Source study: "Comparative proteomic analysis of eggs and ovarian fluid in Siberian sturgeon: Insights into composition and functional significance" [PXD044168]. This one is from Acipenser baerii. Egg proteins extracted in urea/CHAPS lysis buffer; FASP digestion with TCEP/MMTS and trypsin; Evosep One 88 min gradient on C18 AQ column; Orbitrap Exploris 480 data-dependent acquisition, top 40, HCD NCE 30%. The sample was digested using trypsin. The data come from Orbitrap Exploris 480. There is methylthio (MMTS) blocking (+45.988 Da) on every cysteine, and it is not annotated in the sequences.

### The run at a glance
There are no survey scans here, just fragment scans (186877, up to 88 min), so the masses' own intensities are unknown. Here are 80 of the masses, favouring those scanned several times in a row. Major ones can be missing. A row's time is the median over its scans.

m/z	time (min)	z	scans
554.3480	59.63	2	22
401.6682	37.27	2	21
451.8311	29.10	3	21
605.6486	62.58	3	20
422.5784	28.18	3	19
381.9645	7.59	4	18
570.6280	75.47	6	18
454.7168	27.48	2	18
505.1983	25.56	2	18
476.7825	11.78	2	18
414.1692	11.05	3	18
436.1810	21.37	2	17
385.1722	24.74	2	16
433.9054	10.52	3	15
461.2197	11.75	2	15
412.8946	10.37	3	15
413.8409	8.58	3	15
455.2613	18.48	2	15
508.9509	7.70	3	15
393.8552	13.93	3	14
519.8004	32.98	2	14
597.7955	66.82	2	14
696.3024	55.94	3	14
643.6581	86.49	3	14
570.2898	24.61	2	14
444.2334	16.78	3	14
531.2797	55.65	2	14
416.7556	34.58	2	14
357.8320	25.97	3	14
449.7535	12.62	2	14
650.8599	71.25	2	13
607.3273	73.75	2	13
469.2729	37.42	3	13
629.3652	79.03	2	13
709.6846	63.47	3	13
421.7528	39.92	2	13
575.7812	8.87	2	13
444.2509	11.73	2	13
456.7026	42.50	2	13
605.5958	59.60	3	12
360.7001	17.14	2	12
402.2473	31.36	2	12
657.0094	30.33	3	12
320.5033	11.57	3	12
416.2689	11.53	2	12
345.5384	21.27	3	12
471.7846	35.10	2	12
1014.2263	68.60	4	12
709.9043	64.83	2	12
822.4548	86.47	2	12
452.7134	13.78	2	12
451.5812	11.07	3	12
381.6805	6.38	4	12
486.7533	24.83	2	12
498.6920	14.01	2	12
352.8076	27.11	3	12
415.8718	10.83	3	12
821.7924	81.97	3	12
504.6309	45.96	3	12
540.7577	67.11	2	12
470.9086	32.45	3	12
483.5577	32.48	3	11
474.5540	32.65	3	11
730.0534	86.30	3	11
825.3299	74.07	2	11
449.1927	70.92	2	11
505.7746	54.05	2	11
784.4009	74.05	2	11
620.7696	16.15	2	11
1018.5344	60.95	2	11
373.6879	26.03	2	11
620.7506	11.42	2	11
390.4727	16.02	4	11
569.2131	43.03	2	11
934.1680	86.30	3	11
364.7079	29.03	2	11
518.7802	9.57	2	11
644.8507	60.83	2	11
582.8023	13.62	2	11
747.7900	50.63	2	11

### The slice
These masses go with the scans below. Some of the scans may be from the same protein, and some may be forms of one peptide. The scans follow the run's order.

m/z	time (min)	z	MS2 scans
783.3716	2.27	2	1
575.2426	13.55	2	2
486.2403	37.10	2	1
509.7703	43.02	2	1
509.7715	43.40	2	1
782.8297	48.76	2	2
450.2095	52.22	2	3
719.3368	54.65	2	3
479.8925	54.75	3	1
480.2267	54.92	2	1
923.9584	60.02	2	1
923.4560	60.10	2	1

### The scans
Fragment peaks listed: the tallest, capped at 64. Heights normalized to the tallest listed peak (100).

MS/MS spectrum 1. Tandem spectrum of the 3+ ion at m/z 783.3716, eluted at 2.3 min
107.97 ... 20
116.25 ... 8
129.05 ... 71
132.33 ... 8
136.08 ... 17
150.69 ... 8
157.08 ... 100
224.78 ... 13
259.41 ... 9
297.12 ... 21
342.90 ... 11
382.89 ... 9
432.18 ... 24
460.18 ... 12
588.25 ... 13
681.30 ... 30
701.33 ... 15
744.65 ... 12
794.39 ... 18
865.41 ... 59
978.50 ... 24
Candidate peptides: no confident match

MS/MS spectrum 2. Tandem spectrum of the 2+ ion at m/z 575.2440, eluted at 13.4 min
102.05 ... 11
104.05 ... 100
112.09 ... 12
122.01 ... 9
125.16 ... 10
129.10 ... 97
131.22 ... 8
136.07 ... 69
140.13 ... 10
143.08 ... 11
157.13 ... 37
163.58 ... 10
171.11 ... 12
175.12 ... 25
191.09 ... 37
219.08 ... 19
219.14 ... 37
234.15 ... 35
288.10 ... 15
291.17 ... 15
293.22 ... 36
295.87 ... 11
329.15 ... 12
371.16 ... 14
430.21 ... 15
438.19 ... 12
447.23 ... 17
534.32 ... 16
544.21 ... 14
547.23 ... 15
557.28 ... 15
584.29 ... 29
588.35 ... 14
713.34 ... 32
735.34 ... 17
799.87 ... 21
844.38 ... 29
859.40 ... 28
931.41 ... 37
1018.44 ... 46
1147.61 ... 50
Candidate peptides:
1. MSSMEHNWK (prob. 0.99)
From: Uncharacterized protein (EOD39_9063, A0A444U1T9, Acipenser ruthenus)
Interpreted peaks:
* 447.23 = y3
* 584.29 = y4
* 713.34 = y5
* 844.38 = y6
* 931.41 = y7
* 1018.44 = y8
* 219.08 = b2
* 129.10 = y1-H2O
* 430.21 = y3-NH3
* 288.10 = b3-H2O
* 191.09 = a2
* 438.19 = int HNW
* 104.05 = immonium M

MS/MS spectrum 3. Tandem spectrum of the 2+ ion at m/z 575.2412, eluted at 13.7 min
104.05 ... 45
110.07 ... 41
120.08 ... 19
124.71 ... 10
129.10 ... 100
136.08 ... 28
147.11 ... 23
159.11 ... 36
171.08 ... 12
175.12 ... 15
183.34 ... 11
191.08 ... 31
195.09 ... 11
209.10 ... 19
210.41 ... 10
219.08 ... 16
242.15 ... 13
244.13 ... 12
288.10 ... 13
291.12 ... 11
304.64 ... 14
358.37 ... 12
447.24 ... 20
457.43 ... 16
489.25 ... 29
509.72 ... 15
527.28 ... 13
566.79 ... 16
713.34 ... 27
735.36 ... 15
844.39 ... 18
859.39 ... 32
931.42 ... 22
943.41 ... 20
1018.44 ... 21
The same precursor as scan 2 and at about the same time. The peaks in common include that scan's b2, y3, y5, y6, y7 and y8.
Candidate peptides:
1. MSSMEHNWK (prob. 0.90)
From: Uncharacterized protein (EOD39_9063, A0A444U1T9, Acipenser ruthenus)
Interpreted peaks:
* 147.11 = y1
* 447.24 = y3
* 713.34 = y5
* 844.39 = y6
* 931.42 = y7
* 1018.44 = y8
* 509.72 = y8(2+)
* 219.08 = b2
* 129.10 = y1-H2O
* 288.10 = b3-H2O
* 191.08 = a2
* 104.05 = immonium M
* 110.07 = immonium H

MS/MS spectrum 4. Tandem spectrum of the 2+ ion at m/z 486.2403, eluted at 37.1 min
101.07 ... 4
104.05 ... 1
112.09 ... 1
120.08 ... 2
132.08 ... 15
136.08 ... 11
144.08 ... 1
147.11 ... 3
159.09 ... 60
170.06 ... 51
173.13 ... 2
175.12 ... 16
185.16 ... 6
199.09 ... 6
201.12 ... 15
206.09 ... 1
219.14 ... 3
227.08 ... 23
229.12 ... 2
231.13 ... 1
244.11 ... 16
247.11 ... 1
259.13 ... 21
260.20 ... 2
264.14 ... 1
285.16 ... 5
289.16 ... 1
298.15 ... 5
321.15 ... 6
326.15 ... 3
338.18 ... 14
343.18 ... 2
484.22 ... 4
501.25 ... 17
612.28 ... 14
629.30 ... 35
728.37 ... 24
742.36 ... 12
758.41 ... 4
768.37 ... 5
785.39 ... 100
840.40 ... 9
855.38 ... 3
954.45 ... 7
Candidate peptides:
1. WGVQYYR (prob. 0.99)
From: Uncharacterized protein (EOD39_9063, A0A444U1T9, Acipenser ruthenus)
Interpreted peaks:
* 175.12 = y1
* 501.25 = y3
* 629.30 = y4
* 728.37 = y5
* 785.39 = y6
* 244.11 = b2
* 343.18 = b3
* 321.15 = y2-NH3
* 484.22 = y3-NH3
* 612.28 = y4-NH3
* 768.37 = y6-NH3
* 285.16 = int GVQ
* 101.07 = immonium Q
* 112.09 = immonium R-NH3
* 136.08 = immonium Y
* 159.09 = immonium W

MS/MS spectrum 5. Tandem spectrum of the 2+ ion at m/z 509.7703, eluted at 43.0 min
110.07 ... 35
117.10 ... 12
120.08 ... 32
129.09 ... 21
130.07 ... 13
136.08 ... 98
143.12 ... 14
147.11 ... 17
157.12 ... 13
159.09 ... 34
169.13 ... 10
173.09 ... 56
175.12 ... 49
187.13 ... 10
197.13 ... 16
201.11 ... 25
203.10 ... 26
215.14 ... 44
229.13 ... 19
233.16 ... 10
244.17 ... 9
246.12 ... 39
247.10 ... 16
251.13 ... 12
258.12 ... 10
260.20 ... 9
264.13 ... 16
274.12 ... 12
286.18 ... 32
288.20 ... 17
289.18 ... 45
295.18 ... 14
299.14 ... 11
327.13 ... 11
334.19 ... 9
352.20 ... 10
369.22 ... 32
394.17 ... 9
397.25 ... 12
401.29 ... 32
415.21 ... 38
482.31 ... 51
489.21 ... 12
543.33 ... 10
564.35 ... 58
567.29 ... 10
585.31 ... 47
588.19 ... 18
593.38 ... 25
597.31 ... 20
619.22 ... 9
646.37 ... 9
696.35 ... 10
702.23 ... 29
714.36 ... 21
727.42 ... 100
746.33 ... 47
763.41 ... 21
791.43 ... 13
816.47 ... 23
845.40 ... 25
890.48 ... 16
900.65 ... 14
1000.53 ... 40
Candidate peptides:
1. QYYYIIR (prob. 0.99)
From: Uncharacterized protein (EOD39_9063, A0A444U1T9, Acipenser ruthenus)
Interpreted peaks:
* 175.12 = y1
* 288.20 = y2
* 401.29 = y3
* 564.35 = y4
* 727.42 = y5
* 890.48 = y6
* 274.12 = b2-H2O
* 264.13 = a2
* 136.08 = immonium Y
Likely co-fragmented peptide: TAVCDIPPR, 2+, precursor 509.24. Ions: b2 173.09, y3 369.22, y4 482.31, y6 746.33, y7 845.40

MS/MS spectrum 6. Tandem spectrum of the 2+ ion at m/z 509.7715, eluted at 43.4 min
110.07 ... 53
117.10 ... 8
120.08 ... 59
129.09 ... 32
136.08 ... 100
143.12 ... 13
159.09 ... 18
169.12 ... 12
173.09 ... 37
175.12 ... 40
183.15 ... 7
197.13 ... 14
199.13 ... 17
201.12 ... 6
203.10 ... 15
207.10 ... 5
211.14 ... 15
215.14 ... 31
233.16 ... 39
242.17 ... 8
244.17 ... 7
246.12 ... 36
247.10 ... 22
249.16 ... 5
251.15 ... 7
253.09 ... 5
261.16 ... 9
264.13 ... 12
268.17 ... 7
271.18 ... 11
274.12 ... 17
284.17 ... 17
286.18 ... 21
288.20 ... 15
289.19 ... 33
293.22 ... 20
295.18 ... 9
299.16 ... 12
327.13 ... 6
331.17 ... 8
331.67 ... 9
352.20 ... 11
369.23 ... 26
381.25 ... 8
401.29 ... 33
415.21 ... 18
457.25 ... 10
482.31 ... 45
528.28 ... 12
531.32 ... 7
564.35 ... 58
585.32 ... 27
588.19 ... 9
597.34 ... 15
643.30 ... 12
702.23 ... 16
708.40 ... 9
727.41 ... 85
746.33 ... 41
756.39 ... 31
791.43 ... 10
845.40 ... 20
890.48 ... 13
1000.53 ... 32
Same precursor as scan 5 and at about the same time. The peaks in common include scan 5's y1, y2, y3, y4, y5 and y6.
Candidate peptides:
1. QYYYIIR (prob. 0.99)
From: Uncharacterized protein (EOD39_9063, A0A444U1T9, Acipenser ruthenus)
Interpreted peaks:
* 175.12 = y1
* 288.20 = y2
* 401.29 = y3
* 564.35 = y4
* 727.41 = y5
* 890.48 = y6
* 271.18 = y2-NH3
* 274.12 = b2-H2O
* 264.13 = a2
* 136.08 = immonium Y
Likely co-fragmented peptide: TAVCDIPPR, 2+, precursor 509.25. Ions: b2 173.09, y3 369.23, y4 482.31, y5 597.34, y6 746.33, y7 845.40

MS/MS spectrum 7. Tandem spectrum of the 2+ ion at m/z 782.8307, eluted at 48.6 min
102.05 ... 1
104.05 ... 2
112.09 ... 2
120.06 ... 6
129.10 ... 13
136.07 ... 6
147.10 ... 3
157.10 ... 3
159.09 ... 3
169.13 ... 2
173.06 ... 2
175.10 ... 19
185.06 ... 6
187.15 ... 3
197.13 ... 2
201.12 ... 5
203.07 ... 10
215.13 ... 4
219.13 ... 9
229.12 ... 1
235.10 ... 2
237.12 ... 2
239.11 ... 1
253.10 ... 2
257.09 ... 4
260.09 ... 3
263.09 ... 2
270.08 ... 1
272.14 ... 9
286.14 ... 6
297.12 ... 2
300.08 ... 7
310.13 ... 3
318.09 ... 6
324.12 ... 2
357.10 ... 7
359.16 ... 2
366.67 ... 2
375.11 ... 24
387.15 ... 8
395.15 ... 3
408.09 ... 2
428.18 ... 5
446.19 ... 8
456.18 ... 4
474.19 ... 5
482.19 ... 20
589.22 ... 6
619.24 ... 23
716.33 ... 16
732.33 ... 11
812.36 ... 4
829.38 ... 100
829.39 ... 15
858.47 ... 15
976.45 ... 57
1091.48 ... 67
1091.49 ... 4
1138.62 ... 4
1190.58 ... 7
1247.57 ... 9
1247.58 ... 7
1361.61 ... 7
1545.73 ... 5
Candidate peptides:
1. DSDGVDFPLHSACR (prob. 0.99)
From: Uncharacterized protein (EOD39_9063, A0A444U1T9, Acipenser ruthenus)
Interpreted peaks:
* 324.12 = y2
* 395.15 = y3
* 482.19 = y4
* 619.24 = y5
* 732.33 = y6
* 829.38 = y7
* 976.45 = y8
* 1091.48 = y9
* 1247.57 = y11
* 203.07 = b2
* 318.09 = b3
* 375.11 = b4
* 474.19 = b5
* 185.06 = b2-H2O
* 300.08 = b3-H2O
* 357.10 = b4-H2O
* 456.18 = b5-H2O
* 446.19 = a5
* 129.10 = int GV-CO
* 157.10 = int GV
* 173.06 = int DG
* 260.09 = int SDG
* 387.15 = int DGVD
* 112.09 = immonium R-NH3

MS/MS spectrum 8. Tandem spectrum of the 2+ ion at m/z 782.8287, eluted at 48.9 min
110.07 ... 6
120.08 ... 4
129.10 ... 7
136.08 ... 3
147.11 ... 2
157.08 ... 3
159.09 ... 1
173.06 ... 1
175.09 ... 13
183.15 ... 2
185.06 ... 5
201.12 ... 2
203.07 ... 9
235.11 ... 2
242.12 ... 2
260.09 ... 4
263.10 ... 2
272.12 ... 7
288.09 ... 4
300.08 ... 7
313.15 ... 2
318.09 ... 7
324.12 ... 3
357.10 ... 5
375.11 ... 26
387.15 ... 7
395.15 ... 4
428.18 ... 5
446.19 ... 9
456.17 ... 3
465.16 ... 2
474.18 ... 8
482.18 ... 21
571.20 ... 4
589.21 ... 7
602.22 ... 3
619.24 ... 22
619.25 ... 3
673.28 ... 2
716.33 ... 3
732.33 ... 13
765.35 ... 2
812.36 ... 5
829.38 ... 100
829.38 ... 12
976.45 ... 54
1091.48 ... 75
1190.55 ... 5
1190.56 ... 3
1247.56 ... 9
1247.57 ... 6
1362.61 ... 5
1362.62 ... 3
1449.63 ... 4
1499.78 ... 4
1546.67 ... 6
The same precursor as scan 7 and at about the same time. The peaks in common include scan 7's y3, y4, y5, y6, y7, y8, y9 and y11.
Candidate peptides:
1. DSDGVDFPLHSACR (prob. 0.99)
From: Uncharacterized protein (EOD39_9063, A0A444U1T9, Acipenser ruthenus)
Interpreted peaks:
* 324.12 = y2
* 395.15 = y3
* 482.18 = y4
* 619.24 = y5
* 732.33 = y6
* 829.38 = y7
* 976.45 = y8
* 1091.48 = y9
* 1190.55 = y10
* 1247.56 = y11
* 1449.63 = y13
* 203.07 = b2
* 318.09 = b3
* 375.11 = b4
* 474.18 = b5
* 589.21 = b6
* 465.16 = y4-NH3
* 602.22 = y5-NH3
* 812.36 = y7-NH3
* 185.06 = b2-H2O
* 300.08 = b3-H2O
* 357.10 = b4-H2O
* 456.17 = b5-H2O
* 571.20 = b6-H2O
* 446.19 = a5
* 173.06 = int DG
* 235.11 = int DF-CO
* 260.09 = int SDG
* 263.10 = int DF
* 272.12 = int DGV
* 387.15 = int DGVD
* 110.07 = immonium H
* 120.08 = immonium F

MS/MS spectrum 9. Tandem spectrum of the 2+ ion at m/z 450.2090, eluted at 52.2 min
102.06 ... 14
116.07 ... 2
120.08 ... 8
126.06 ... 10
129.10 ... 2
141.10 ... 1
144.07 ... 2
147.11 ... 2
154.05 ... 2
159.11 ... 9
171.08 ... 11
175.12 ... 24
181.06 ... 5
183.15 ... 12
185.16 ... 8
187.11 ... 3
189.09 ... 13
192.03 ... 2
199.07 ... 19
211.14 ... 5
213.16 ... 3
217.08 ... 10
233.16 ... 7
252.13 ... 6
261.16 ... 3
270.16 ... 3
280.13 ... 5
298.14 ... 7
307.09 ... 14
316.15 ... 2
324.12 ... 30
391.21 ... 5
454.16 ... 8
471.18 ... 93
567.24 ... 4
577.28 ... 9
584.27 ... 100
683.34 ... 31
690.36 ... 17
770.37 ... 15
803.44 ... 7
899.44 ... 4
Candidate peptides:
1. ESVLFCR (prob. 0.99)
From: Uncharacterized protein (EOD39_9063, A0A444U1T9, Acipenser ruthenus)
Interpreted peaks:
* 175.12 = y1
* 324.12 = y2
* 471.18 = y3
* 584.27 = y4
* 683.34 = y5
* 770.37 = y6
* 217.08 = b2
* 316.15 = b3
* 307.09 = y2-NH3
* 454.16 = y3-NH3
* 567.24 = y4-NH3
* 199.07 = b2-H2O
* 298.14 = b3-H2O
* 102.06 = a1
* 189.09 = a2
* 185.16 = int VL-CO
* 187.11 = int SV
* 213.16 = int VL
* 233.16 = int LF-CO
* 261.16 = int LF
* 120.08 = immonium F

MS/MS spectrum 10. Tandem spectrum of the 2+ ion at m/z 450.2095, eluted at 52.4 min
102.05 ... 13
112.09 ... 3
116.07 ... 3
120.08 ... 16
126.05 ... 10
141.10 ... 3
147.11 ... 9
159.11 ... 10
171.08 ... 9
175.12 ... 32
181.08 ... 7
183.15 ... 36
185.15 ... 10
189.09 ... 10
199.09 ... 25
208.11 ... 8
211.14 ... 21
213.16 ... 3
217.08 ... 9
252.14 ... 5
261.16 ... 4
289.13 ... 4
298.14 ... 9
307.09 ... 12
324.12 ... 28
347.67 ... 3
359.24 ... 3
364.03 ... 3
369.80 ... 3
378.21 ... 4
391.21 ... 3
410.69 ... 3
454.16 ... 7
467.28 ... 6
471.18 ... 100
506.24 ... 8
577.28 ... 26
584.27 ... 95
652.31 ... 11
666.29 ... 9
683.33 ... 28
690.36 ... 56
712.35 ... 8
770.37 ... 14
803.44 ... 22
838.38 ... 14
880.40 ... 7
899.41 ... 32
The same precursor as scan 9 and at about the same time. The peaks in common include scan 9's b2, y1, y3, y4, y5 and y6.
Candidate peptides:
1. ESVLFCR (prob. 0.99)
From: Uncharacterized protein (EOD39_9063, A0A444U1T9, Acipenser ruthenus)
Interpreted peaks:
* 175.12 = y1
* 471.18 = y3
* 584.27 = y4
* 683.33 = y5
* 770.37 = y6
* 217.08 = b2
* 307.09 = y2-NH3
* 454.16 = y3-NH3
* 298.14 = b3-H2O
* 102.05 = a1
* 189.09 = a2
* 899.41 = parent
* 213.16 = int VL
* 261.16 = int LF
* 112.09 = immonium R-NH3
* 120.08 = immonium F

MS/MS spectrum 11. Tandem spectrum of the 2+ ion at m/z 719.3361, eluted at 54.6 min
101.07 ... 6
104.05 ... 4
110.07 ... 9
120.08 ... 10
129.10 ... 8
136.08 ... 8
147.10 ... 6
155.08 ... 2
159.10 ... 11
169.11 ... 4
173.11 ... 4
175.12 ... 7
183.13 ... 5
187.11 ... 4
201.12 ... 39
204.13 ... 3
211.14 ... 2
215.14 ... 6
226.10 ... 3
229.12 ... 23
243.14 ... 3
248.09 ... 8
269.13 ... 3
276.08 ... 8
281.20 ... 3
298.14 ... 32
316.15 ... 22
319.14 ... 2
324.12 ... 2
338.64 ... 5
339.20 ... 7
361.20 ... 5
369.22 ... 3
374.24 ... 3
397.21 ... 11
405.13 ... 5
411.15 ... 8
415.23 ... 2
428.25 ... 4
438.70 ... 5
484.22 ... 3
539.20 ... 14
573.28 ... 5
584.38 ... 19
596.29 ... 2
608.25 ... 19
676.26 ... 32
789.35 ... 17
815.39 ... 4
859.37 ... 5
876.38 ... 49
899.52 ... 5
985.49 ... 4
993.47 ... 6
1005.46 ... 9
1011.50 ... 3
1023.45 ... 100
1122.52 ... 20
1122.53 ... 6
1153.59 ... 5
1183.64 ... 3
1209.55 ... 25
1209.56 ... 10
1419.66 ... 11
Candidate peptides:
1. DLSVFSLHQSCR (prob. 0.99)
From: Uncharacterized protein (EOD39_9063, A0A444U1T9, Acipenser ruthenus)
Interpreted peaks:
* 175.12 = y1
* 324.12 = y2
* 411.15 = y3
* 539.20 = y4
* 676.26 = y5
* 789.35 = y6
* 876.38 = y7
* 438.70 = y7(2+)
* 1023.45 = y8
* 1122.52 = y9
* 1209.55 = y10
* 229.12 = b2
* 316.15 = b3
* 298.14 = b3-H2O
* 397.21 = b4-H2O
* 201.12 = a2
* 187.11 = int SV
* 101.07 = immonium Q
* 110.07 = immonium H
* 120.08 = immonium F

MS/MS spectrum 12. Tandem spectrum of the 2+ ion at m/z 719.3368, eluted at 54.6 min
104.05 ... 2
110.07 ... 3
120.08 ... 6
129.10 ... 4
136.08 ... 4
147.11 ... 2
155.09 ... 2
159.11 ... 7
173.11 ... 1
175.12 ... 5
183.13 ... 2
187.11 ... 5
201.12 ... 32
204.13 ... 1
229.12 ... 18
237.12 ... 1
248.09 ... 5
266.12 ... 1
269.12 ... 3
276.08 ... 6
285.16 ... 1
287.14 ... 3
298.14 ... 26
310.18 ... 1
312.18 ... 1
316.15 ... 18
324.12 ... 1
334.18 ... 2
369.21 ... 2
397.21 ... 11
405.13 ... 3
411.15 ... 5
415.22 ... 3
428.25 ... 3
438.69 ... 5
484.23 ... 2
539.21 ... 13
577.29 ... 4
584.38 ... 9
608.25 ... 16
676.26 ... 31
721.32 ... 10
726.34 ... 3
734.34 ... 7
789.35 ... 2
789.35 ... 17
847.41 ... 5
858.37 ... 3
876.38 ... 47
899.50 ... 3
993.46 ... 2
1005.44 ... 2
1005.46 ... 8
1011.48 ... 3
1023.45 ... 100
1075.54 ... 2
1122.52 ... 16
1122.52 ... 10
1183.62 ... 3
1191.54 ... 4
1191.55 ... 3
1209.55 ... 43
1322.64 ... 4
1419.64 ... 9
Same precursor as scan 11 and at about the same time. Recurring here: scan 11's y4, y5, y6, y7, y7(2+), y8, y9 and y10.
Candidate peptides:
1. DLSVFSLHQSCR (prob. 0.99)
From: Uncharacterized protein (EOD39_9063, A0A444U1T9, Acipenser ruthenus)
Interpreted peaks:
* 175.12 = y1
* 324.12 = y2
* 411.15 = y3
* 539.21 = y4
* 676.26 = y5
* 789.35 = y6
* 876.38 = y7
* 438.69 = y7(2+)
* 1023.45 = y8
* 1122.52 = y9
* 1209.55 = y10
* 1322.64 = y11
* 229.12 = b2
* 316.15 = b3
* 415.22 = b4
* 858.37 = y7-H2O
* 1005.44 = y8-H2O
* 1191.54 = y10-H2O
* 298.14 = b3-H2O
* 397.21 = b4-H2O
* 201.12 = a2
* 266.12 = int HQ
* 334.18 = int SVF
* 110.07 = immonium H
* 120.08 = immonium F

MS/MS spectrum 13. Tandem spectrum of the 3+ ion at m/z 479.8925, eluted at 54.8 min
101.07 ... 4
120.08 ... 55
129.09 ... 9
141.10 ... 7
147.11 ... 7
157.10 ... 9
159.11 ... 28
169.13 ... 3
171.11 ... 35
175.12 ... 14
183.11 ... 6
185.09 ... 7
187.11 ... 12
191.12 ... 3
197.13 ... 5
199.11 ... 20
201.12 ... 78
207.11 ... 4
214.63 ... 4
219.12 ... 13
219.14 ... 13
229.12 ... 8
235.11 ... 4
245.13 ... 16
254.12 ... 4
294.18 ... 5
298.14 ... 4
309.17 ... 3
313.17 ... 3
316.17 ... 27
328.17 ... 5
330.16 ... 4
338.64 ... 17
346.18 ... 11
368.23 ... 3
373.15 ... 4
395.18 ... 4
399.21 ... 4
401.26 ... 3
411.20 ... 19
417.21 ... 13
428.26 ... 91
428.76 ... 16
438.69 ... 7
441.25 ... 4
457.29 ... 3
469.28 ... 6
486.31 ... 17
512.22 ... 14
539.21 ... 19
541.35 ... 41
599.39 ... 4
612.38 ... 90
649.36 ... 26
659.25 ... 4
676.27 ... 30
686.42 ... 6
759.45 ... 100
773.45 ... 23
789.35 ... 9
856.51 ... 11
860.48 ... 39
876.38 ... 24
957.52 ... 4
The same neutral mass as scan 11, at another charge and at about the same time. The peaks in common include scan 11's b2, y1, y4, y5, y6, y7 and y7(2+).
Candidate peptides:
1. DLSVFSLHQSCR (prob. 0.99)
From: Uncharacterized protein (EOD39_9063, A0A444U1T9, Acipenser ruthenus)
Interpreted peaks:
* 175.12 = y1
* 539.21 = y4
* 676.27 = y5
* 338.64 = y5(2+)
* 789.35 = y6
* 395.18 = y6(2+)
* 876.38 = y7
* 438.69 = y7(2+)
* 512.22 = y8(2+)
* 229.12 = b2
* 298.14 = b3-H2O
* 201.12 = a2
* 101.07 = immonium Q
* 120.08 = immonium F
Likely co-fragmented peptide: TPFALPVGR, 2+, precursor 479.28. Ions: b2 199.11, b3 346.18, b4 417.21, y4 428.26, y5 541.35, y6 612.38, y7 759.45, y8 856.51

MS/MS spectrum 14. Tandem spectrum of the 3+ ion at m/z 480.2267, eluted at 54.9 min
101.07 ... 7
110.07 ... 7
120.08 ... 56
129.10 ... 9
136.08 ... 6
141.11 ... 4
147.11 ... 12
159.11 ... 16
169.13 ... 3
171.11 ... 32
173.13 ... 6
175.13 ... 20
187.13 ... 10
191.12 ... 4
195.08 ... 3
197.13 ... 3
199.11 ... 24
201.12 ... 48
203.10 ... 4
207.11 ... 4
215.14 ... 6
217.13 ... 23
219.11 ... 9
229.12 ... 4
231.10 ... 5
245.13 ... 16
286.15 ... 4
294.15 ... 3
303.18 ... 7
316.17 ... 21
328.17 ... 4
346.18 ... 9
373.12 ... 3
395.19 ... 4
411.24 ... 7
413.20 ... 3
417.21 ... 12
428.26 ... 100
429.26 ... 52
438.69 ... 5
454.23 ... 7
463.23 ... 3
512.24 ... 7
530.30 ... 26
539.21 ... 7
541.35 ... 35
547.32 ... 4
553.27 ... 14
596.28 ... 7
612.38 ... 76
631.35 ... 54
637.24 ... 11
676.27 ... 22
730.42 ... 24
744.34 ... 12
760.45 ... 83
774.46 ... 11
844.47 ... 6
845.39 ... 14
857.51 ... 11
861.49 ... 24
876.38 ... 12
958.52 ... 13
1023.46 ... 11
Candidate peptides:
1. DLSVFSLHQSCR selected as M+1 (prob. 0.45)
From: Uncharacterized protein (EOD39_9063, A0A444U1T9, Acipenser ruthenus), if the peptide is right
Interpreted peaks:
* 539.21 = y4
* 676.27 = y5
* 876.38 = y7
* 438.69 = y7(2+)
* 1023.46 = y8
* 512.24 = y8(2+)
* 229.12 = b2
* 596.28 = y10-H2O(2+)
* 201.12 = a2
* 101.07 = immonium Q
* 110.07 = immonium H
* 120.08 = immonium F

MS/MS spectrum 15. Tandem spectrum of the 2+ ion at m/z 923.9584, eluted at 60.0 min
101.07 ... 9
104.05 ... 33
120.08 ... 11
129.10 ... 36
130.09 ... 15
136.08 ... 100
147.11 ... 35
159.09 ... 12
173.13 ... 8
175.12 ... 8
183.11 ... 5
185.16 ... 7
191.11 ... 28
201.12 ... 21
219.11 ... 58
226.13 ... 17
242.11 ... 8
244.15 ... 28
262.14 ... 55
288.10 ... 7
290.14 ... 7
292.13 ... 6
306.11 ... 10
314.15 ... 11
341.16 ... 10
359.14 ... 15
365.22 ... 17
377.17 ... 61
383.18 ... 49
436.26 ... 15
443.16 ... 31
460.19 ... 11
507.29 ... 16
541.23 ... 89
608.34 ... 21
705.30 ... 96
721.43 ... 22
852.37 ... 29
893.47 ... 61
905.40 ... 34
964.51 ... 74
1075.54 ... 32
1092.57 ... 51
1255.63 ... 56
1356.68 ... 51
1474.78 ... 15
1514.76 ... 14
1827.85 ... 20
Candidate peptides:
1. ISMSATYQAGDLTAAFAK selected as M+1 (prob. 0.99)
From: Uncharacterized protein (EOD39_9063, A0A444U1T9, Acipenser ruthenus)
Interpreted peaks:
* 147.11 = y1
* 365.22 = y3
* 436.26 = y4
* 507.29 = y5
* 608.34 = y6
* 721.43 = y7
* 893.47 = y9
* 964.51 = y10
* 1092.57 = y11
* 1255.63 = y12
* 1356.68 = y13
* 1514.76 = y15
* 201.12 = b2
* 129.10 = y1-H2O
* 130.09 = y1-NH3
* 1075.54 = y11-NH3
* 183.11 = b2-H2O
* 314.15 = b3-H2O
* 173.13 = a2
* 288.10 = int SMS-H2O
* 292.13 = int YQ
* 306.11 = int SMS
* 101.07 = immonium Q
* 104.05 = immonium M
* 120.08 = immonium F
* 136.08 = immonium Y

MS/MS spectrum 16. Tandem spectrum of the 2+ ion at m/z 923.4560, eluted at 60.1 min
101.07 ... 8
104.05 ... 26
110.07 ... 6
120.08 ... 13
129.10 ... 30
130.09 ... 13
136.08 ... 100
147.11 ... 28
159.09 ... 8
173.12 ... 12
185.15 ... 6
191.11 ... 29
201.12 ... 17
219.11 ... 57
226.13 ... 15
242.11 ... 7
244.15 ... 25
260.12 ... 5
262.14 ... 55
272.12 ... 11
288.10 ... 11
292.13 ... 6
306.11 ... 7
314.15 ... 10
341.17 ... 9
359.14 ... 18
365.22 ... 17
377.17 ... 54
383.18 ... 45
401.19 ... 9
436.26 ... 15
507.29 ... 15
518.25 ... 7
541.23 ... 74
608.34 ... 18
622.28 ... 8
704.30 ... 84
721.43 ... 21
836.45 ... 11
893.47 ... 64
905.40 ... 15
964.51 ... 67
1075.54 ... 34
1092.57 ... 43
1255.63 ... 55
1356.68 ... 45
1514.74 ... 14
Candidate peptides:
1. ISMSATYQAGDLTAAFAK (prob. 0.99)
From: Uncharacterized protein (EOD39_9063, A0A444U1T9, Acipenser ruthenus)
Interpreted peaks:
* 365.22 = y3
* 436.26 = y4
* 507.29 = y5
* 608.34 = y6
* 836.45 = y8
* 893.47 = y9
* 964.51 = y10
* 1092.57 = y11
* 1255.63 = y12
* 1356.68 = y13
* 1514.74 = y15
* 201.12 = b2
* 129.10 = y1-H2O
* 130.09 = y1-NH3
* 1075.54 = y11-NH3
* 314.15 = b3-H2O
* 401.19 = b4-H2O
* 242.11 = int SAT-H2O
* 260.12 = int SAT
* 288.10 = int SMS-H2O
* 292.13 = int YQ
* 306.11 = int SMS
* 101.07 = immonium Q
* 104.05 = immonium M
* 120.08 = immonium F
* 136.08 = immonium Y

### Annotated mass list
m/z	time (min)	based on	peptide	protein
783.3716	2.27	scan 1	unknown	-
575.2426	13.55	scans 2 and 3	MSSMEHNWK	Uncharacterized protein (A0A444U1T9)
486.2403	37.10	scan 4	WGVQYYR	Uncharacterized protein (A0A444U1T9)
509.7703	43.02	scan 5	QYYYIIR	Uncharacterized protein (A0A444U1T9)
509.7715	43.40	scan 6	QYYYIIR	Uncharacterized protein (A0A444U1T9)
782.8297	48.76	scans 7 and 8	DSDGVDFPLHSACR	Uncharacterized protein (A0A444U1T9)
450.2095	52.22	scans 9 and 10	ESVLFCR	Uncharacterized protein (A0A444U1T9)
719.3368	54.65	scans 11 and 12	DLSVFSLHQSCR	Uncharacterized protein (A0A444U1T9)
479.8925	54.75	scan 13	DLSVFSLHQSCR	Uncharacterized protein (A0A444U1T9)
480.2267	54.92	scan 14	DLSVFSLHQSCR selected as M+1 (only a guess)	Uncharacterized protein (A0A444U1T9), if the peptide is right
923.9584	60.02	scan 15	ISMSATYQAGDLTAAFAK selected as M+1	Uncharacterized protein (A0A444U1T9)
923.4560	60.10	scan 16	ISMSATYQAGDLTAAFAK	Uncharacterized protein (A0A444U1T9)

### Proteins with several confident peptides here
- Scans 2, 3, 4, 5, 6, 7, 8, 9, 10, 11, 12, 13, 15 and 16: 7 peptides of Uncharacterized protein (EOD39_9063, A0A444U1T9, Acipenser ruthenus). These scans cover residues 22-28, 45-56, 130-143, 164-170, 248-274 and 327-333 of its 354 residues. Scan 14 may belong here too.